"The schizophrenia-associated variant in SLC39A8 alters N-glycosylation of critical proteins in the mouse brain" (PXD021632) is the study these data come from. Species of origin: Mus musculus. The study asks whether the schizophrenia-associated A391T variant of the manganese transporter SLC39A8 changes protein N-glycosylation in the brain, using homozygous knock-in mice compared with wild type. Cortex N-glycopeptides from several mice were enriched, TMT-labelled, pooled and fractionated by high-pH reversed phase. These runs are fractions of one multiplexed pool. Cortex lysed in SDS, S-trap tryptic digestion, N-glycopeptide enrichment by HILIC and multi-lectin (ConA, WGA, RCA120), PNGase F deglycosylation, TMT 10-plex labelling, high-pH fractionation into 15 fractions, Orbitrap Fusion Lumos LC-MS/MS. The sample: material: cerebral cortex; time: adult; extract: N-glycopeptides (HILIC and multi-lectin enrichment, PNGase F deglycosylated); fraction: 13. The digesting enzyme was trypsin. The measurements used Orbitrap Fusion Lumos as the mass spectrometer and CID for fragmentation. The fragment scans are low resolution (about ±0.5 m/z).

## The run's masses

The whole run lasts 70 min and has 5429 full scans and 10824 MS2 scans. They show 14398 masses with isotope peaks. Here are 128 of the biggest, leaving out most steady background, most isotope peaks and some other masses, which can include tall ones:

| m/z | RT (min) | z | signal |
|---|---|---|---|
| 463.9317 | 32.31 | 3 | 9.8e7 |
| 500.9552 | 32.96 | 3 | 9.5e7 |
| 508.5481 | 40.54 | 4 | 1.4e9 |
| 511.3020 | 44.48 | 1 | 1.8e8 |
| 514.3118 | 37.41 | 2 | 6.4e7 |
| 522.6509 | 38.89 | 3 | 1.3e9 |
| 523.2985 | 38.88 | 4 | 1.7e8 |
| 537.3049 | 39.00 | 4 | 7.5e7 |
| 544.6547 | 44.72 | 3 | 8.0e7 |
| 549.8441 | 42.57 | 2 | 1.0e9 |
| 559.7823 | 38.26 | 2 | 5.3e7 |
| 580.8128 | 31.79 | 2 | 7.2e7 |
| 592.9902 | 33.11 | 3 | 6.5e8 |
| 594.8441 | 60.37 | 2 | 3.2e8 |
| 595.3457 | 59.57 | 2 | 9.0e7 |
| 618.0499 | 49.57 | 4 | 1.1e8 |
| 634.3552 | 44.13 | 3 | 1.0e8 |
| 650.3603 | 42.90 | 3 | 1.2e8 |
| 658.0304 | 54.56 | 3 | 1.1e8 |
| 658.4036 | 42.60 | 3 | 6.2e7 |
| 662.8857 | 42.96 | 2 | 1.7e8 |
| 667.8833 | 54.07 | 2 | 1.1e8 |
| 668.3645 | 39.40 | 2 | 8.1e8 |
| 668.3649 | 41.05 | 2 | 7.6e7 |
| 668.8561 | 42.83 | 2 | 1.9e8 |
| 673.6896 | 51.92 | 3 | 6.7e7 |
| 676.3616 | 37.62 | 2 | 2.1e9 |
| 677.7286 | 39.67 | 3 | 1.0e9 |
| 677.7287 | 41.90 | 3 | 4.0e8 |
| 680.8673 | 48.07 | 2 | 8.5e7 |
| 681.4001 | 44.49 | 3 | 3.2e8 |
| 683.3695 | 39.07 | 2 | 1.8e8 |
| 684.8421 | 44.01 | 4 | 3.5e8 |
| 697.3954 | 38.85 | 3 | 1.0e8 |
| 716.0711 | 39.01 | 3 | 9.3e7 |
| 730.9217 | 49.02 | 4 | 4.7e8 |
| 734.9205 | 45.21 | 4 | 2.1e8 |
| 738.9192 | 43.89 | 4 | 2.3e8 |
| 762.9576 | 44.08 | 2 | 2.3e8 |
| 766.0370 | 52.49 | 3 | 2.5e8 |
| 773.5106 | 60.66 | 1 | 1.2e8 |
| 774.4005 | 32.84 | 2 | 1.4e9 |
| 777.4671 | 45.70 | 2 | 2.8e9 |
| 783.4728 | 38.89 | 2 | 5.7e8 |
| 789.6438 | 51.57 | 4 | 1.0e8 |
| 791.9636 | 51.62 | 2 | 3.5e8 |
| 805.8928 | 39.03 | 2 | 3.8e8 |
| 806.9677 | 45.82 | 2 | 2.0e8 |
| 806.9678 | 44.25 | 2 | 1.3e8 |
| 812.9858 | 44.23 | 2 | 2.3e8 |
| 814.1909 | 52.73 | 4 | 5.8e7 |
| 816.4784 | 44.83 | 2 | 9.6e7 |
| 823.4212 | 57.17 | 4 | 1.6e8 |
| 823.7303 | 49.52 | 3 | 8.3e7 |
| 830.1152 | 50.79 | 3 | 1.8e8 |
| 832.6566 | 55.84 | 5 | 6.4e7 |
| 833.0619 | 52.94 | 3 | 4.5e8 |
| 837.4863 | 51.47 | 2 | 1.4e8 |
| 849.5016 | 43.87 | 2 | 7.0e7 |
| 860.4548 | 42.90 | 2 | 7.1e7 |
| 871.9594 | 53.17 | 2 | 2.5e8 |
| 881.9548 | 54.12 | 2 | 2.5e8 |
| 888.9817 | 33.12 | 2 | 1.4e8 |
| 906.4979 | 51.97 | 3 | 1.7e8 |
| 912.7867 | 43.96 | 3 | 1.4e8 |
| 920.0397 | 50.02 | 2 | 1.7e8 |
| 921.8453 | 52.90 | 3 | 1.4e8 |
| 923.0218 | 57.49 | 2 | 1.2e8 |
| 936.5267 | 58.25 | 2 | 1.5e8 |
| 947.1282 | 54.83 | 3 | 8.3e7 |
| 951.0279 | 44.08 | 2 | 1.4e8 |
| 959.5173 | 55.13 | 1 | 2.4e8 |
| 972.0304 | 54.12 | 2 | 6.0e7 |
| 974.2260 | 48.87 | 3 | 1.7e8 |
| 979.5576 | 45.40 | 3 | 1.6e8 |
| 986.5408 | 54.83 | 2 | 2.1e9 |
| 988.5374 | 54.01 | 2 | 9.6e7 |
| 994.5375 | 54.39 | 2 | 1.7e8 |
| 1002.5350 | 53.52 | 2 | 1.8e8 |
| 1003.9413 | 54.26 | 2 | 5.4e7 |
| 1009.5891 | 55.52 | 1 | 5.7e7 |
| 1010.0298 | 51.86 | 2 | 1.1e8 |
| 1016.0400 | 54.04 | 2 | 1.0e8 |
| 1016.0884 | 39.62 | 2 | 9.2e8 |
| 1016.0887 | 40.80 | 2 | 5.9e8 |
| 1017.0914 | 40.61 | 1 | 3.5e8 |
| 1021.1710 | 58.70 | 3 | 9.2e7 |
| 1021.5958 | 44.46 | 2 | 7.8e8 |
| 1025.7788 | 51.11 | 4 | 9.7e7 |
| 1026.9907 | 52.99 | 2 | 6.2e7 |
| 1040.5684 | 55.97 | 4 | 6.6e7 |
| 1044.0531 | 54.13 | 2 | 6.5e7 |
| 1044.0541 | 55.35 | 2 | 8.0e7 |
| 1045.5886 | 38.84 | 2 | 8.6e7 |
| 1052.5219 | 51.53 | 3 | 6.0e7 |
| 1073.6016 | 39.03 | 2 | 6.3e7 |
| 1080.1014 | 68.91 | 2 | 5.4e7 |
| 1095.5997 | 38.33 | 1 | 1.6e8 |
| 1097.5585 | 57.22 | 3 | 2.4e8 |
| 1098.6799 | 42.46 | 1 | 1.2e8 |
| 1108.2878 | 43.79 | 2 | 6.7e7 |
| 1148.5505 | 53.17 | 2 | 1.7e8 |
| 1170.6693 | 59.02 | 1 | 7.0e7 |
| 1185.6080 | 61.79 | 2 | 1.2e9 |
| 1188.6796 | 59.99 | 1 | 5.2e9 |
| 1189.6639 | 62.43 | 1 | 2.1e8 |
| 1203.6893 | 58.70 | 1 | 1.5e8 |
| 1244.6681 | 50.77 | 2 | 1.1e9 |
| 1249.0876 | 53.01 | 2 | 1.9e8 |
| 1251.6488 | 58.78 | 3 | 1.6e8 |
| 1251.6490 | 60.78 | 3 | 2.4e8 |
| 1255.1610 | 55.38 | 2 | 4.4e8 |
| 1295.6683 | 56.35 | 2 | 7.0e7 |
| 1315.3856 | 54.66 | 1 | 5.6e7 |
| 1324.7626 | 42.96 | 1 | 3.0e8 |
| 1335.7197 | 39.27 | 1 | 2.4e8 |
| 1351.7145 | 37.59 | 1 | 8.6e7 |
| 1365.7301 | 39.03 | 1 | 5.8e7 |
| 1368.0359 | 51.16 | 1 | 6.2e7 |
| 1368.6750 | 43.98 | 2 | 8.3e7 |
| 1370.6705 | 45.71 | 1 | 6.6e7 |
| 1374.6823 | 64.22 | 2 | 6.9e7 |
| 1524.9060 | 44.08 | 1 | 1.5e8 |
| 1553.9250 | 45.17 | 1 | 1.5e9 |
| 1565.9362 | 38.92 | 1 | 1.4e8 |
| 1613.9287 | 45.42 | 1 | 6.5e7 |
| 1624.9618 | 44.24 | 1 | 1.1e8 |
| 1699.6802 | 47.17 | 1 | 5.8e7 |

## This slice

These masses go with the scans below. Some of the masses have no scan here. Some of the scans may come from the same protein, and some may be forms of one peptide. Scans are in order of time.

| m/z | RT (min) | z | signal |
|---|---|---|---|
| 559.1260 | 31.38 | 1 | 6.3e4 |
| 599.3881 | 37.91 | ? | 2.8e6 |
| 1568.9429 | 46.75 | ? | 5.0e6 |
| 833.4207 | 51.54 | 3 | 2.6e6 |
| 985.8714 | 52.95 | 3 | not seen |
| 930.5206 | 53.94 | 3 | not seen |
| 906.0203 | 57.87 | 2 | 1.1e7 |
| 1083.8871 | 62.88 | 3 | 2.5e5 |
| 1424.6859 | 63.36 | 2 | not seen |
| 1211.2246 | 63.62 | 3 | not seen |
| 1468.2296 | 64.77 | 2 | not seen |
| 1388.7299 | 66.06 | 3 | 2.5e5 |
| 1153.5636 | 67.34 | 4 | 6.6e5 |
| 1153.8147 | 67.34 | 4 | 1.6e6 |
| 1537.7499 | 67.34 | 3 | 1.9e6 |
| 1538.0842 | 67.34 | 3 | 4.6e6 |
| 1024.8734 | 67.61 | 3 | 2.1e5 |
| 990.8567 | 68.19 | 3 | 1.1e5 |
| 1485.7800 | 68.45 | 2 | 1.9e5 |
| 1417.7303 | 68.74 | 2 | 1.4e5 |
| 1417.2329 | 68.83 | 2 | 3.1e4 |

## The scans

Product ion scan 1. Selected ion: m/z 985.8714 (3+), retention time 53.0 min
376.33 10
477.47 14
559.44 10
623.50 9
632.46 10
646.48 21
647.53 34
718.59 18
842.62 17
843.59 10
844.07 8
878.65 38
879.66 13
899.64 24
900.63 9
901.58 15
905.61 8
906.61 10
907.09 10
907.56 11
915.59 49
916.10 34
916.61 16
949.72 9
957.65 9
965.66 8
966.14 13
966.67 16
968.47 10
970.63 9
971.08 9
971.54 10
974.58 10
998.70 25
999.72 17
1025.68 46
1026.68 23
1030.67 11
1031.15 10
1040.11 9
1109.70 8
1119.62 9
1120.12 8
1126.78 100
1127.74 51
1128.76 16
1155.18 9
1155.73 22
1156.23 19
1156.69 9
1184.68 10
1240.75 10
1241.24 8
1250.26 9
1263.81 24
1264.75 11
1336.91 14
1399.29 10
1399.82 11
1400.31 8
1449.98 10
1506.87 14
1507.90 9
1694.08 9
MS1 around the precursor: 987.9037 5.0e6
Best match: (tmt)-N(deam)LTSPVGVQPILNEHTFC(cam)AGLTK(tmt) (highly likely, 90%)
Protein: Haptoglobin (Hp, Q61646)
Fragment matches:
mz,ion
376.33,y1
477.47,y2
559.44,b3
632.46,y9^2
646.48,b4
647.53,y4
718.59,y5
842.62,b6
843.59,b6 iso1
878.65,y6
879.66,y6 iso1
899.64,b7
900.63,b7 iso1
906.61,b15-H2O^2 or y14-H2O^2
915.59,y14^2 or b15^2
966.14,b16^2
970.63,y15-H2O^2 or a8
998.70,b8
999.72,b8 iso1
1025.68,y7
1026.68,y7 iso1
1030.67,b17-H2O^2
1119.62,b18^2
1126.78,y8 or b9
1155.18,b19^2
1263.81,y9
1264.75,y9 iso1
1336.91,b11
1449.98,b12
1506.87,y11
1507.90,y11 iso1

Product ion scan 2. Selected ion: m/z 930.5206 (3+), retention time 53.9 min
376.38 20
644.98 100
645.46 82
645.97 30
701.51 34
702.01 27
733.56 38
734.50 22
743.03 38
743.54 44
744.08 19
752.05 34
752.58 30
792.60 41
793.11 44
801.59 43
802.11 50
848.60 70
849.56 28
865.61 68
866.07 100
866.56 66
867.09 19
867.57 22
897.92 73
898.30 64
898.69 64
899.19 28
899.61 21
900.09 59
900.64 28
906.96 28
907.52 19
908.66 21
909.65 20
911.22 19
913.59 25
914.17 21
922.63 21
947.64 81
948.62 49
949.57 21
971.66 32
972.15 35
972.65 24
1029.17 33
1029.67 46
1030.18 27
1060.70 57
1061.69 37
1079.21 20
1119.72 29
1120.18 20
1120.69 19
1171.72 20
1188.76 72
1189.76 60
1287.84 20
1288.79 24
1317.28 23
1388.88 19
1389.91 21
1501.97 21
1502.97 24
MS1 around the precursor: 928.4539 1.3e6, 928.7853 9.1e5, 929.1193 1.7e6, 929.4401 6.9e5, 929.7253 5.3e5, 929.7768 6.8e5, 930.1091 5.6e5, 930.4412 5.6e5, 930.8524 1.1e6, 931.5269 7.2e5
Best match: (tmt)-K(tmt)HQGTYN(deam)LTVQIVN(deam)VTIASSR (more likely than not, 75%); else (tmt)-K(tmt)HQ(deam)GTYNLTVQIVN(deam)VTIASSR (less likely, 10%)
The site of the modification is ambiguous.
Protein: UPF0606 protein KIAA1549 (Kiaa1549, Q68FD9)
Fragment matches (first sequence):
mz,ion
701.51,b8^2
733.56,y7
734.50,y7 iso1
792.60,b10-H2O^2
801.59,b10^2
848.60,y8
849.56,y8 iso1
865.61,b11^2
947.64,y9
948.62,y9 iso1
971.66,b13^2
1029.17,b14^2
1060.70,y10
1061.69,y10 iso1
1120.18,b16-H2O^2
1171.72,y11-NH3
1188.76,y11
1189.76,y11 iso1
1287.84,y12
1288.79,b7
1388.88,y13
1501.97,y14
1502.97,b9

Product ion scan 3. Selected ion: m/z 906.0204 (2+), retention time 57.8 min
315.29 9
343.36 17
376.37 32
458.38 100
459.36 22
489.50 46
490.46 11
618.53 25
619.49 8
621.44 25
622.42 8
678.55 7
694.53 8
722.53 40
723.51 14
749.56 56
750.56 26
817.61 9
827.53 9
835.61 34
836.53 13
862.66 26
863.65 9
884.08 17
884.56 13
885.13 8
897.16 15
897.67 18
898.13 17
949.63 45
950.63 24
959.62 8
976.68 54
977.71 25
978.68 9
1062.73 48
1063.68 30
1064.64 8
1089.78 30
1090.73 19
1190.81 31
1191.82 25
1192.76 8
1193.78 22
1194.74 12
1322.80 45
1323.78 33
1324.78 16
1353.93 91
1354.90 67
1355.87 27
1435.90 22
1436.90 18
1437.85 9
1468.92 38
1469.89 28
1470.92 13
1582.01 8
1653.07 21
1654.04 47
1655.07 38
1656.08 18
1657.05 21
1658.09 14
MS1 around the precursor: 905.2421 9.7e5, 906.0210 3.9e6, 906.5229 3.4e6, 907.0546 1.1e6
Best match: (tmt)-IN(deam)YTINIMELK(tmt) (almost certain, 99%)
Protein: Glutamate receptor 2 (Gria2, P23819)
Fragment matches:
mz,ion
315.29,a1
343.36,b1
376.37,y1
458.38,b2
459.36,b2 iso1
489.50,y2
490.46,y2 iso1
618.53,y3
619.49,y3 iso1
621.44,b3
622.42,b3 iso1
694.53,a4
722.53,b4
723.51,b4 iso1
749.56,y4
750.56,y4 iso1
817.61,b5-H2O
835.61,b5
836.53,b5 iso1
862.66,y5
863.65,y5 iso1
897.16,precursor-H2O^2
949.63,b6
950.63,b6 iso1
959.62,y6-NH3
976.68,y6
977.71,y6 iso1
1062.73,b7
1063.68,b7 iso1
1089.78,y7
1090.73,y7 iso1
1190.81,y8
1191.82,y8 iso1
1193.78,b8
1194.74,b8 iso1
1322.80,b9
1323.78,b9 iso1
1353.93,y9
1354.90,y9 iso1
1435.90,b10
1436.90,b10 iso1
1468.92,y10
1469.89,y10 iso1

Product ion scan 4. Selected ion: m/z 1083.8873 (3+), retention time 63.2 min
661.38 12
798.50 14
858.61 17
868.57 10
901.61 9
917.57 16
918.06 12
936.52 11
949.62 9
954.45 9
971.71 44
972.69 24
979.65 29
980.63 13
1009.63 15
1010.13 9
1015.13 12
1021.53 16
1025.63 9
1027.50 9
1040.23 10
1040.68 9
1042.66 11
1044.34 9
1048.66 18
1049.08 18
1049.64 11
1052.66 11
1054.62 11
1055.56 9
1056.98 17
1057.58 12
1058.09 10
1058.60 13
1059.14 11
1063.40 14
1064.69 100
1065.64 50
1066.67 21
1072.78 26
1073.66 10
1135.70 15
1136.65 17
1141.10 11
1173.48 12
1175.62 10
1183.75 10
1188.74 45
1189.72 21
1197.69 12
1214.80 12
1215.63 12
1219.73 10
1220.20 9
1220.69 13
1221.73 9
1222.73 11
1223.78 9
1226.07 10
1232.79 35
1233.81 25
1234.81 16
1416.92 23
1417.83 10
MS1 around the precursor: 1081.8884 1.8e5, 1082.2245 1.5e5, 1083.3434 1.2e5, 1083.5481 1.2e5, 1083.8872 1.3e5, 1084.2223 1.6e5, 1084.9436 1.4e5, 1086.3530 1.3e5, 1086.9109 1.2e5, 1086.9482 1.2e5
Best match: (tmt)-VLN(deam)STLITC(cam)PSPGALSNASAPVDFFIN(deam)GR (more likely than not, 65%); else (tmt)-VLN(deam)STLITC(cam)PSPGALSN(deam)ASAPVDFFINGR (less likely, 20%)
The site of the modification is ambiguous.
Protein: Plexin-D1 (Plxnd1, Q3UH93)
Fragment matches (first sequence):
mz,ion
858.61,b6
917.57,y18^2
971.71,b7
972.69,b7 iso1
1009.63,y20^2
1057.58,b19^2
1065.64,y9
1066.67,y9 iso1
1072.78,b8
1073.66,b8 iso1
1136.65,y10
1214.80,b9-H2O
1232.79,b9
1233.81,b9 iso1
1416.92,b11
1417.83,b11 iso1

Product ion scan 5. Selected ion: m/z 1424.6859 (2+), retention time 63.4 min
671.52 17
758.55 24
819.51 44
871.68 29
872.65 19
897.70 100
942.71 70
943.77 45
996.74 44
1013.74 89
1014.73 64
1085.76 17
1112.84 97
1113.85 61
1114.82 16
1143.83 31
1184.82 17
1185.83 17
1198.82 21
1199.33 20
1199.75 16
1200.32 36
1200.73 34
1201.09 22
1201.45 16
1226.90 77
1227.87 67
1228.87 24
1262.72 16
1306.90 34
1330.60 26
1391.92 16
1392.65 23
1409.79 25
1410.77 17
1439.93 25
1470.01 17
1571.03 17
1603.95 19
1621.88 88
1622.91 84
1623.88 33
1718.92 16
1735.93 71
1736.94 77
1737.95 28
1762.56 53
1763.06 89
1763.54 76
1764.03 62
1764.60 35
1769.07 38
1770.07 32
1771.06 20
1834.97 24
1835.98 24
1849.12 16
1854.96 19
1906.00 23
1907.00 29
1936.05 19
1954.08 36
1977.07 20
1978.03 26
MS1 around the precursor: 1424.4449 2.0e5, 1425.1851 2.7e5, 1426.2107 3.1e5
Best match: (tmt)-FFFSLAAVN(deam)PN(deam)FTVQDNEDNTAR (about even, 50%); else (tmt)-FFFSLAAVNPN(deam)FTVQDNEDNTAR with an M+1 precursor (less likely, 30%)
Either deamidation, or the instrument picked a heavier isotope.
Protein: Cadherin-10 (Cdh10, P70408), if the peptide is right
Fragment matches (first sequence):
mz,ion
671.52,b3
758.55,b4
819.51,y7
871.68,b5
872.65,b5 iso1
942.71,b6
943.77,b6 iso1
1013.74,b7
1014.73,b7 iso1
1112.84,b8
1113.85,b8 iso1
1262.72,y11
1306.90,b10-H2O
1409.79,y12
1410.77,y12 iso1
1439.93,b11
1603.95,y14-H2O
1621.88,y14
1622.91,y14 iso1
1718.92,y15-H2O
1736.94,y15
1737.95,y15 iso1
1769.07,b14-H2O
1770.07,b14-H2O iso1
1835.98,y16
1907.00,y17
1978.03,y18

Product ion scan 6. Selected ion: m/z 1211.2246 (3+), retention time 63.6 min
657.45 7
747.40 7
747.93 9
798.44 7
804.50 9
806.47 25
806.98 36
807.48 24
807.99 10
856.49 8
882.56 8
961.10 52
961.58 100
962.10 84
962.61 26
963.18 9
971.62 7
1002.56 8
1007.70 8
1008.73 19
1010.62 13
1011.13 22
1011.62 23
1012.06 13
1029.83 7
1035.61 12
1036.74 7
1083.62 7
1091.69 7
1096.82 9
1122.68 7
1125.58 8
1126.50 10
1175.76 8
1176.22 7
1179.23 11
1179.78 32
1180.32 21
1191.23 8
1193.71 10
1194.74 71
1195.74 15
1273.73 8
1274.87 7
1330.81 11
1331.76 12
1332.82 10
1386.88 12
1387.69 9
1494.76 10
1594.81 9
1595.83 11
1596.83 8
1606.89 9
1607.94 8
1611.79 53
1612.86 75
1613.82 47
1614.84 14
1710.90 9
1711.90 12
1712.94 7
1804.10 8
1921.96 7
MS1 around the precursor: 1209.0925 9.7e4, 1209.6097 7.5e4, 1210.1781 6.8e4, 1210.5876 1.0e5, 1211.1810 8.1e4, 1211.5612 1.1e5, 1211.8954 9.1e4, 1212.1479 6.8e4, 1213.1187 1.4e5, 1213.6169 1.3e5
Best match: (tmt)-FSSEAMAETFYLSNIVPQNFDNNSGYWN(deam)R (less likely, 30%); else (tmt)-FSSEAMAETFYLSNIVPQNFDNN(deam)SGYWNR (less likely, 25%); else (tmt)-FSSEAMAETFYLSNIVPQNFDN(deam)NSGYWNR (less likely, 20%)
The site of the modification is ambiguous.
Protein: Nuclease EXOG, mitochondrial (Exog, Q8C163), if the peptide is right
Fragment matches (first sequence):
mz,ion
806.98,y13^2
856.49,y14^2
882.56,b6
961.10,b15^2
1010.62,b16^2
1011.62,y8
1126.50,y9
1180.32,b19^2
1273.73,y10
1274.87,y10 iso1
1330.81,b10
1594.81,y13-H2O
1595.83,y13-NH3
1596.83,y13-NH3 iso1
1606.89,b12
1607.94,b12 iso1
1612.86,y13
1613.82,y13 iso1
1711.90,y14
1712.94,y14 iso1
1921.96,y16-NH3

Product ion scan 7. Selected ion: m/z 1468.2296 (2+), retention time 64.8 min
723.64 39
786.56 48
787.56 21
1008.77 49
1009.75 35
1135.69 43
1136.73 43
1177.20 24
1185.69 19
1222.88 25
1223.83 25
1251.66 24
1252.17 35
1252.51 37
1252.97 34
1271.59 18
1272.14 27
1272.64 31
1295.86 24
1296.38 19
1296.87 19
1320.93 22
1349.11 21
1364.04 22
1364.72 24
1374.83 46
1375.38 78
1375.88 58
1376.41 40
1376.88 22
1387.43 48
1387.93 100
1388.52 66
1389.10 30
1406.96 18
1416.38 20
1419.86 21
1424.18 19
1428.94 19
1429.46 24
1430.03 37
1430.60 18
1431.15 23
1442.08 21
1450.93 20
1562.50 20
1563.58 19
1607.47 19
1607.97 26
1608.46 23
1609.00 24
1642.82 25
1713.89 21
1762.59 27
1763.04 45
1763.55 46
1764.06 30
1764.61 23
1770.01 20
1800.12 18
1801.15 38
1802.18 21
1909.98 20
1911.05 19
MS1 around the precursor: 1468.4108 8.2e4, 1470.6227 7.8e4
Best match: (tmt)-FMYDSFDN(deam)TYQATIGIDFLSK(tmt) (less likely, 25%); else (tmt)-FMYDSFDNTYQATIGIDFLSK(tmt) with an M+1 precursor (less likely, 25%); else (tmt)-FMYDSFDNTYQ(deam)ATIGIDFLSK(tmt) (less likely, 10%)
Protein: Ras-related protein Rab-6A (Rab6a, P35279) (or a close relative), if the peptide is right
Fragment matches (first sequence):
mz,ion
723.64,y4
786.56,b4
787.56,b4 iso1
1008.77,y7
1009.75,y7 iso1
1135.69,b7
1222.88,y9
1642.82,b11
1713.89,b12
1801.15,y14
1802.18,y14 iso1
1909.98,b14-H2O
1911.05,b14-H2O iso1

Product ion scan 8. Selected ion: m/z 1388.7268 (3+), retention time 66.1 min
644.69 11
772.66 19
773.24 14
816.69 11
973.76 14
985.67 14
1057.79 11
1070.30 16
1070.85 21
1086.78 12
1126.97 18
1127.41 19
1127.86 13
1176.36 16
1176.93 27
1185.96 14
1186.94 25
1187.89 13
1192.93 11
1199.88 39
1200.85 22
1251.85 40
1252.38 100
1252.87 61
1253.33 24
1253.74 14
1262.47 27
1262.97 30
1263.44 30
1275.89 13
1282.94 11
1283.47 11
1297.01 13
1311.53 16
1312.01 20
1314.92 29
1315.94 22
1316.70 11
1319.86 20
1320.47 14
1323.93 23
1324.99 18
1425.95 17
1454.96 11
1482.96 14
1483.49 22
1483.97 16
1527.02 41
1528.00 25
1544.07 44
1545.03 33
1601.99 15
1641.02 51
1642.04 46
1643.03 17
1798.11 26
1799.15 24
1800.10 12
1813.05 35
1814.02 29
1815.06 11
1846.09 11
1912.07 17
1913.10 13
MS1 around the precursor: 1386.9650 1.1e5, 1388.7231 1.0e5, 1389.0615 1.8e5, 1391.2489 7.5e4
Best match: (tmt)-STLLATIQEHGYPTIN(deam)LGIVGDNPDDLLNALNEGISR (about even, 60%); else (tmt)-STLLATIQEHGYPTINLGIVGDNPDDLLNALNEGISR with an M+1 precursor (less likely, 10%); else (tmt)-STLLATIQEHGYPTINLGIVGDN(deam)PDDLLNALNEGISR (less likely, 10%)
Protein: Gephyrin (Gphn, Q8BUV3), if the peptide is right
Fragment matches (first sequence):
mz,ion
644.69,b4
772.66,b12^2
816.69,b6
973.76,y9
985.67,b16^2
1057.79,b8
1070.85,b18^2
1086.78,y10
1127.41,b19^2
1176.93,b20^2
1186.94,b9
1187.89,b9 iso1
1199.88,y11
1200.85,y11 iso1
1262.97,y24^2 or b22^2
1314.92,y12
1315.94,y12 iso1
1319.86,b23^2
1323.93,b10
1324.99,b10 iso1
1425.95,b25^2
1483.49,b26^2
1527.02,y14
1528.00,y14 iso1
1544.07,b12
1545.03,b12 iso1
1641.02,y15 or b13
1813.05,y17
1814.02,y17 iso1
1912.07,y18
1913.10,y18 iso1

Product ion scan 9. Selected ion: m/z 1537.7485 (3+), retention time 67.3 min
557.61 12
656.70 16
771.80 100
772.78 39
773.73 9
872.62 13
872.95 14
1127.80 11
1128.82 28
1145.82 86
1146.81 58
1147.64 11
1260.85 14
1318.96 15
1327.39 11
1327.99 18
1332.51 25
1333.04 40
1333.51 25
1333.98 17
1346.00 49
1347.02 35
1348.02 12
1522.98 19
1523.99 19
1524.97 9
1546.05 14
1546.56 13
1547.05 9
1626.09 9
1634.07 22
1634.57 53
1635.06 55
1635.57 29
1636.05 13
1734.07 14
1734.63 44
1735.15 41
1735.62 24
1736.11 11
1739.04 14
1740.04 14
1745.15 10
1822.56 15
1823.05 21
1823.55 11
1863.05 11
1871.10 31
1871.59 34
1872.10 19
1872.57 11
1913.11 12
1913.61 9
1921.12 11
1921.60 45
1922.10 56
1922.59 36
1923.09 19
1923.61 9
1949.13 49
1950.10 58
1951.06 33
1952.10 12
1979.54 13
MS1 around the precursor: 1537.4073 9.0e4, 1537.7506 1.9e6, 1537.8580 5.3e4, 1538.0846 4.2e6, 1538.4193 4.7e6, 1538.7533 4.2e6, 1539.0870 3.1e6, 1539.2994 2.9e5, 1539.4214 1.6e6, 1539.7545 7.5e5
Best match: (tmt)-LTIVDTPGFGDAVNNSEC(cam)WK(tmt)PITDYVDQQFEQYFR (highly likely, 90%)
Protein: Septin-5 (Septin5, Q9Z2Q6)
Fragment matches:
mz,ion
557.61,b3
656.70,b4
771.80,b5
772.78,b5 iso1
872.62,b6 or y6-NH3
1127.80,y8-H2O
1128.82,y8-NH3
1145.82,y8
1146.81,y8 iso1
1260.85,y9
1327.99,b11-H2O
1332.51,b20^2
1346.00,b11
1347.02,b11 iso1
1522.98,y11
1523.99,y11 iso1
1634.07,y24^2
1734.07,b27^2
1739.04,y13
1740.04,y13 iso1
1921.12,y30^2
1949.13,y15
1950.10,y15 iso1

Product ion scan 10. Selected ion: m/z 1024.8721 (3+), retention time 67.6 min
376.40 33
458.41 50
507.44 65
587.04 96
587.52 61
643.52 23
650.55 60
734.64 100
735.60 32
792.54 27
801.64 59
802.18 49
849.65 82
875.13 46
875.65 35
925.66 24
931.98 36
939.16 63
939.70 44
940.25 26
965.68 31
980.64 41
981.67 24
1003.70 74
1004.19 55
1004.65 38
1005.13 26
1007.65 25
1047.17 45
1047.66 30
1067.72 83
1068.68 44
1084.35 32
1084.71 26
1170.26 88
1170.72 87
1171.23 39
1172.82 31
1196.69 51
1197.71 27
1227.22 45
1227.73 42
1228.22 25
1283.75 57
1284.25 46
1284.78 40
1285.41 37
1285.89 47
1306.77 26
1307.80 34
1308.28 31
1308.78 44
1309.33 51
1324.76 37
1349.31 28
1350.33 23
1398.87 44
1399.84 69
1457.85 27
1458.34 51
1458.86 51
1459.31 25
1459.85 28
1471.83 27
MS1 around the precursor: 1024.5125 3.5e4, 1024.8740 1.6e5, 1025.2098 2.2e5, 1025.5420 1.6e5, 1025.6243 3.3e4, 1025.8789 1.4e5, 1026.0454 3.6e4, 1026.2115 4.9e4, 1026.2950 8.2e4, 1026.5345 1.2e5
Best match: (tmt)-LDELK(tmt)N(deam)LTSQFQESMDNIMK(tmt) (highly likely, 95%)
Protein: Laminin subunit alpha-1 (Lama1, P19137)
Fragment matches:
mz,ion
376.40,y1
458.41,b2
507.44,y2
587.04,b6^2
587.52,b3
643.52,b7^2
734.64,y4
735.60,y4 iso1
801.64,b10^2
849.65,y5
875.13,b11^2
939.16,b12^2
980.64,y6
981.67,y6 iso1
1003.70,b13^2
1047.17,b14^2
1067.72,y7
1068.68,y7 iso1
1170.26,b16^2
1172.82,b6
1196.69,y8
1197.71,y8 iso1
1227.22,b17^2
1283.75,b18^2
1285.89,b7
1306.77,y9-H2O
1308.28,y18^2
1324.76,y9
1349.31,b19^2
1471.83,y10

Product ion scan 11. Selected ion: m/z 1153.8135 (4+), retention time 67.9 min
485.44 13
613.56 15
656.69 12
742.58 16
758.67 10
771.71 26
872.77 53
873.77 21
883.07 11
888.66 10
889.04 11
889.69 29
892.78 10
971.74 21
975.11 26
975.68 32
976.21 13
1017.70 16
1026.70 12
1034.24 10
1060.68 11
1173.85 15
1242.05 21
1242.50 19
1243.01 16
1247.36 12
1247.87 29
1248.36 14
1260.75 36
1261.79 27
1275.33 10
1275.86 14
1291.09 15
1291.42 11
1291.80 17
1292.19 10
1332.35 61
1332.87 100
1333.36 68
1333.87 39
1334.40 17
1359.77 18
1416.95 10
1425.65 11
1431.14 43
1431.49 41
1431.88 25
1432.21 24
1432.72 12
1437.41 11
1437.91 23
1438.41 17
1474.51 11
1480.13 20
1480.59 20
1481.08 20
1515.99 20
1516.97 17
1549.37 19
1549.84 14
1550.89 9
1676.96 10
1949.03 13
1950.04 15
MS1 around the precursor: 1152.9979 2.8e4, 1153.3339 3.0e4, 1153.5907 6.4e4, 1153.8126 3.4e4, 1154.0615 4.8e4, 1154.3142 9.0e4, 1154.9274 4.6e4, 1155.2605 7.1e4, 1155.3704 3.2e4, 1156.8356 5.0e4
Best match: (tmt)-LTIVDTPGFGDAVNN(deam)SEC(cam)WK(tmt)PITDYVDQQFEQYFR (less likely, 25%); else (tmt)-LTIVDTPGFGDAVN(deam)NSEC(cam)WK(tmt)PITDYVDQQFEQYFR (less likely, 25%); else (tmt)-LTIVDTPGFGDAVNNSEC(cam)WK(tmt)PITDYVDQQFEQYFR with an M+1 precursor (less likely, 25%)
Protein: Septin-5 (Septin5, Q9Z2Q6), if the peptide is right
Fragment matches (first sequence):
mz,ion
485.44,y3
613.56,y4
656.69,b4
742.58,y5
771.71,b5
872.77,b6
873.77,b6 iso1
889.69,y6
975.11,y15^2
1017.70,y7
1026.70,b8
1173.85,b9
1247.87,y29^3
1260.75,y9
1261.79,y9 iso1
1332.87,b20^2
1359.77,y10
1416.95,b12
1437.91,b22^2
1515.99,b13
1516.97,b13 iso1
1549.37,y22^2
1676.96,b26^2
1949.03,y15
1950.04,y15 iso1

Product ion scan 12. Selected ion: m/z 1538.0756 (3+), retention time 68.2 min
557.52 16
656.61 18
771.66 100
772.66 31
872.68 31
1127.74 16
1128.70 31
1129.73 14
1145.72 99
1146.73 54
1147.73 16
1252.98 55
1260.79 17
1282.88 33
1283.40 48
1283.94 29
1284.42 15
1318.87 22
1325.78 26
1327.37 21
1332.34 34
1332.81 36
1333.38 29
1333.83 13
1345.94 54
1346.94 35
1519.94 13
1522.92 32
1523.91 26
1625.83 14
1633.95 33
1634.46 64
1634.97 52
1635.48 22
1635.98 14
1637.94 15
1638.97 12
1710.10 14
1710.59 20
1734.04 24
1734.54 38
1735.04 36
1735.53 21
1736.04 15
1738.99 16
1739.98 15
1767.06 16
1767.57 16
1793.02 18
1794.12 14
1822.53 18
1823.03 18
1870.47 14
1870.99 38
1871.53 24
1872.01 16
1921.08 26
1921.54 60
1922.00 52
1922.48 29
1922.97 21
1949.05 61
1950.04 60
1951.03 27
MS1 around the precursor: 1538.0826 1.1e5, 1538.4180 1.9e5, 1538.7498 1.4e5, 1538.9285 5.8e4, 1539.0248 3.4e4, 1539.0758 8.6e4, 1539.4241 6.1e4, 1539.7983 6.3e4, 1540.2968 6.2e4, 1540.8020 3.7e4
Best match: (tmt)-LTIVDTPGFGDAVNN(deam)SEC(cam)WK(tmt)PITDYVDQQFEQYFR (about even, 40%); else (tmt)-LTIVDTPGFGDAVN(deam)NSEC(cam)WK(tmt)PITDYVDQQFEQYFR (less likely, 35%)
The site of the modification is ambiguous.
Protein: Septin-5 (Septin5, Q9Z2Q6), if the peptide is right
Fragment matches (first sequence):
mz,ion
557.52,b3
656.61,b4
771.66,b5
772.66,b5 iso1
872.68,b6
1145.72,y8
1146.73,y8 iso1
1260.79,y9
1332.81,b20^2
1345.94,b11
1346.94,b11 iso1
1522.92,y11
1523.91,y11 iso1
1634.46,y24^2
1637.94,y12
1638.97,y12 iso1
1734.54,b27^2
1738.99,y13
1739.98,y13 iso1
1822.53,y28^2
1870.99,y29^2
1921.54,y30^2
1949.05,y15
1950.04,y15 iso1

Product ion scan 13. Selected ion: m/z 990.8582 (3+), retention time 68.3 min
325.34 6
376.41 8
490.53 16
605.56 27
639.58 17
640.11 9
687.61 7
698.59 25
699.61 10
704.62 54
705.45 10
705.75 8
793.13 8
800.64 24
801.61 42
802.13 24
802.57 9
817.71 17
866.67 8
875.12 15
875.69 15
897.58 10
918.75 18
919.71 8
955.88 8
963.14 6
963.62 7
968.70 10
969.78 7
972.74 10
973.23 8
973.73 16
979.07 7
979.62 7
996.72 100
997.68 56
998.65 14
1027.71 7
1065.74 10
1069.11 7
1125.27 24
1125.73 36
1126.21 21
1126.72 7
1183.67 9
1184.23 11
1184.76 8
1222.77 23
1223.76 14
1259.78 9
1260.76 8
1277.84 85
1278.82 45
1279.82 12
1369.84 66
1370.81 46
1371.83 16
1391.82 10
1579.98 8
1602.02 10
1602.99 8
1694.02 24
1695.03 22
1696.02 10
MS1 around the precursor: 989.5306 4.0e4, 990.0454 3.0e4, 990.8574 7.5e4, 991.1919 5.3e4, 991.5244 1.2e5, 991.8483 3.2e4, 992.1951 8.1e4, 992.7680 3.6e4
Best match: (tmt)-FFFEPVPEFPLNPN(deam)FTIVDNK(tmt) (highly likely, 95%)
Protein: Cadherin-9 (Cdh9, P70407)
Fragment matches:
mz,ion
376.41,y1
490.53,y2
605.56,y3
639.58,y9^2
704.62,y4
705.45,y4 iso1
800.64,b4
801.61,y12^2
817.71,y5
875.12,y13^2
897.58,b5
918.75,y6
919.71,y6 iso1
968.70,a6
996.72,b6
997.68,b6 iso1
1065.74,y7 or a7
1125.27,b17-H2O^2
1183.67,b18^2
1222.77,b8
1223.76,b8 iso1
1259.78,y9-H2O
1260.76,y9-H2O iso1
1277.84,y9
1278.82,y9 iso1
1369.84,b9
1370.81,b9 iso1
1391.82,y10
1579.98,b11
1602.02,y12
1602.99,y12 iso1
1694.02,b12
1695.03,b12 iso1

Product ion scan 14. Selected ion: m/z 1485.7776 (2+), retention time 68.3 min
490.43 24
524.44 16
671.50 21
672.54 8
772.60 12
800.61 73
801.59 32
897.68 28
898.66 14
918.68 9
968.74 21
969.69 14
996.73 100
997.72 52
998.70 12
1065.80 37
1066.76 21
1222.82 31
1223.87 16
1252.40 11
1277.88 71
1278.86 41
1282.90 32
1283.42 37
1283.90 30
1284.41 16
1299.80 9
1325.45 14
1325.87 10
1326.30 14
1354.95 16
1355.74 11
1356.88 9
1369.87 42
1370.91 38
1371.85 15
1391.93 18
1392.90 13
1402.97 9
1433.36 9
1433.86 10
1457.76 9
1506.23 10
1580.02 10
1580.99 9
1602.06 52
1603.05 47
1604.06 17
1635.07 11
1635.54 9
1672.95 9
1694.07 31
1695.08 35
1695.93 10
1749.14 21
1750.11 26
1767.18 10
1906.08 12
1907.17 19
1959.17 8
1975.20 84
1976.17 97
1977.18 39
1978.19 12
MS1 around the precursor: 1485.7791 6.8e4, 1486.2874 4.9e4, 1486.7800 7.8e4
The same neutral mass as scan 13, at another charge and at about the same time. Recurring here: that scan's b9, b11, b12, y2, y6, y9, y10 and y12.
Best match: (tmt)-FFFEPVPEFPLNPN(deam)FTIVDNK(tmt) (almost certain, 98%)
Protein: Cadherin-9 (Cdh9, P70407)
Fragment matches:
mz,ion
490.43,y2
524.44,b2
671.50,b3
672.54,b3 iso1
772.60,a4
800.61,b4
801.59,b4 iso1
897.68,b5
898.66,b5 iso1
918.68,y6
968.74,a6
996.73,b6
997.72,b6 iso1
1065.80,y7
1066.76,y7 iso1
1222.82,b8
1223.87,b8 iso1
1277.88,y9
1278.86,y9 iso1
1369.87,b9
1370.91,b9 iso1
1391.93,y10
1392.90,y10 iso1
1580.02,b11
1580.99,b11 iso1
1602.06,y12
1603.05,y12 iso1
1694.07,b12
1695.08,b12 iso1
1749.14,y13
1750.11,y13 iso1
1906.08,b14
1975.20,y15
1976.17,y15 iso1

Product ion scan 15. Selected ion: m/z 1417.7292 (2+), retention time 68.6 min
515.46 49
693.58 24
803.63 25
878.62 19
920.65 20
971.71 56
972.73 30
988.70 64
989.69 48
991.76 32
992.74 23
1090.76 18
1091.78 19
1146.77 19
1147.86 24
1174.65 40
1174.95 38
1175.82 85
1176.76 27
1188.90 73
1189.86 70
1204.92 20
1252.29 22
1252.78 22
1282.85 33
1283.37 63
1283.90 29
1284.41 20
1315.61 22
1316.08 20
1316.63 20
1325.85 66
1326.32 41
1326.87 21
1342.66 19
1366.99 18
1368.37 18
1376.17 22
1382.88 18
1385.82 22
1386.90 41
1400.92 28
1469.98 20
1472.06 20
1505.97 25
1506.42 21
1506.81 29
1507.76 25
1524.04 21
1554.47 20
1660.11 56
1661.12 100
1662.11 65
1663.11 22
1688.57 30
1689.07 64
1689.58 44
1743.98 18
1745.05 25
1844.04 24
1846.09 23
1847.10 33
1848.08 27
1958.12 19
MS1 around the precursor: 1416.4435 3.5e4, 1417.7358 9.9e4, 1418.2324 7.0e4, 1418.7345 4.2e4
Best match: (tmt)-IGN(deam)WTGEWPETEIVANLWMK(tmt) with an M+1 precursor (about even, 60%); else (tmt)-IGN(deam)WTGEWPETEIVAN(deam)LWMK(tmt) (less likely, 10%)
Either deamidation, or the instrument picked a heavier isotope.
Protein: IgG receptor FcRn large subunit p51 (Fcgrt, Q61559), if the peptide is right
Fragment matches (first sequence):
mz,ion
515.46,b3
693.58,y3
920.65,y5
971.71,b7-NH3
972.73,b7-NH3 iso1
988.70,b7
989.69,b7 iso1
991.76,y6
992.74,y6 iso1
1090.76,y7
1146.77,a8
1174.65,b8
1382.88,b10-H2O
1400.92,b10
1660.11,y12
1743.98,b13
1745.05,b13 iso1
1846.09,y13
1958.12,y14-NH3

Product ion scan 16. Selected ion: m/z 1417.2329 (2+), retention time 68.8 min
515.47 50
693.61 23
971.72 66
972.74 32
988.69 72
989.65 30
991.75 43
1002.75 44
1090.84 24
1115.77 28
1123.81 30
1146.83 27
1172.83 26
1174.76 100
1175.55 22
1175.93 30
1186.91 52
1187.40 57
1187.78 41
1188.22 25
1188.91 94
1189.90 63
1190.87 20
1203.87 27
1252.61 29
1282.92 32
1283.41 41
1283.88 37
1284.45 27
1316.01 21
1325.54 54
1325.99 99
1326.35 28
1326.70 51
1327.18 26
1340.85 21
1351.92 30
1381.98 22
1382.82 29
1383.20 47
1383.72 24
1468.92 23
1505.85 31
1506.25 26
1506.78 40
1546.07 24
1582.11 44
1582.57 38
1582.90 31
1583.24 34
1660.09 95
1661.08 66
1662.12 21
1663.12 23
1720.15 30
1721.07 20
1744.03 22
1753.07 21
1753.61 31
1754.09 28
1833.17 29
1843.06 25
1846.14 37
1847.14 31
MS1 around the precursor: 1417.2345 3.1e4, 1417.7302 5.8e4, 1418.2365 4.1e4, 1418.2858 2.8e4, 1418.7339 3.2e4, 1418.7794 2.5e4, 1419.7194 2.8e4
Best match: (tmt)-IGN(deam)WTGEWPETEIVANLWMK(tmt) (more likely than not, 75%)
Protein: IgG receptor FcRn large subunit p51 (Fcgrt, Q61559), if the peptide is right
Fragment matches:
mz,ion
515.47,b3
693.61,y3
971.72,b7-NH3
972.74,b7-NH3 iso1
988.69,b7
989.65,b7 iso1
991.75,y6
1090.84,y7
1146.83,a8
1174.76,b8
1203.87,y8
1382.82,b10-H2O
1546.07,y11-NH3
1660.09,y12
1661.08,y12 iso1
1744.03,b13
1843.06,b14
1846.14,y13
1847.14,y13 iso1

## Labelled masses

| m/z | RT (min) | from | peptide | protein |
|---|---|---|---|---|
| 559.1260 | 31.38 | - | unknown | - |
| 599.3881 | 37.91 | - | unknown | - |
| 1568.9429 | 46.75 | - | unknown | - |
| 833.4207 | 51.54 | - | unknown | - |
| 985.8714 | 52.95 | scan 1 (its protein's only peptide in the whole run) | (tmt)-N(deam)LTSPVGVQPILNEHTFC(cam)AGLTK(tmt) | Hp (rests on one peptide) |
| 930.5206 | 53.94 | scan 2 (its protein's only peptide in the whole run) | (tmt)-K(tmt)HQGTYN(deam)LTVQIVN(deam)VTIASSR (site uncertain) | Kiaa1549 (rests on one peptide) |
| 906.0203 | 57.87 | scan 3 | (tmt)-IN(deam)YTINIMELK(tmt) | Gria2 |
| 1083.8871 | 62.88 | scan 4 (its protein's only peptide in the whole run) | (tmt)-VLN(deam)STLITC(cam)PSPGALSNASAPVDFFIN(deam)GR (site uncertain) | Plxnd1 (rests on one peptide) |
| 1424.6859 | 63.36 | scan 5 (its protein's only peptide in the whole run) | (tmt)-FFFSLAAVN(deam)PN(deam)FTVQDNEDNTAR (uncertain) | Cdh10, if the peptide is right (rests on one peptide) |
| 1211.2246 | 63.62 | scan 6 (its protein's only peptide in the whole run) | (tmt)-FSSEAMAETFYLSNIVPQNFDNNSGYWN(deam)R (only a guess) | Exog, if the peptide is right (rests on one peptide) |
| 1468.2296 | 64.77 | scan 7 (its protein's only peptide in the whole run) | (tmt)-FMYDSFDN(deam)TYQATIGIDFLSK(tmt) (only a guess) | Rab6a (or a close relative), if the peptide is right (rests on one peptide) |
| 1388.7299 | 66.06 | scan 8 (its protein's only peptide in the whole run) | (tmt)-STLLATIQEHGYPTIN(deam)LGIVGDNPDDLLNALNEGISR (uncertain) | Gphn, if the peptide is right (rests on one peptide) |
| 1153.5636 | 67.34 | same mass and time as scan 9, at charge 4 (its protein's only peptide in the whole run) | (tmt)-LTIVDTPGFGDAVNNSEC(cam)WK(tmt)PITDYVDQQFEQYFR | Septin5 (rests on one peptide) |
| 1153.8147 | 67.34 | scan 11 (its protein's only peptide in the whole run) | (tmt)-LTIVDTPGFGDAVNN(deam)SEC(cam)WK(tmt)PITDYVDQQFEQYFR (only a guess) | Septin5, if the peptide is right (rests on one peptide) |
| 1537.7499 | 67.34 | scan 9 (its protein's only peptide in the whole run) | (tmt)-LTIVDTPGFGDAVNNSEC(cam)WK(tmt)PITDYVDQQFEQYFR | Septin5 (rests on one peptide) |
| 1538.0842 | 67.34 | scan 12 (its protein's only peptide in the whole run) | (tmt)-LTIVDTPGFGDAVNN(deam)SEC(cam)WK(tmt)PITDYVDQQFEQYFR (only a guess) | Septin5, if the peptide is right (rests on one peptide) |
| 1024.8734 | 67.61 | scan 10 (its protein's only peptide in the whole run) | (tmt)-LDELK(tmt)N(deam)LTSQFQESMDNIMK(tmt) | Lama1 (rests on one peptide) |
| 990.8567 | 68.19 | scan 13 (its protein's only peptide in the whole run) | (tmt)-FFFEPVPEFPLNPN(deam)FTIVDNK(tmt) | Cdh9 (rests on one peptide) |
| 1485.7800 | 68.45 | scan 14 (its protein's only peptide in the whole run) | (tmt)-FFFEPVPEFPLNPN(deam)FTIVDNK(tmt) | Cdh9 (rests on one peptide) |
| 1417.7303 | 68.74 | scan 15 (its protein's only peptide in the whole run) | (tmt)-IGN(deam)WTGEWPETEIVANLWMK(tmt) with an M+1 precursor (uncertain) | Fcgrt, if the peptide is right (rests on one peptide) |
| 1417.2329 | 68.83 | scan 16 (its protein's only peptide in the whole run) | (tmt)-IGN(deam)WTGEWPETEIVANLWMK(tmt) (uncertain) | Fcgrt, if the peptide is right (rests on one peptide) |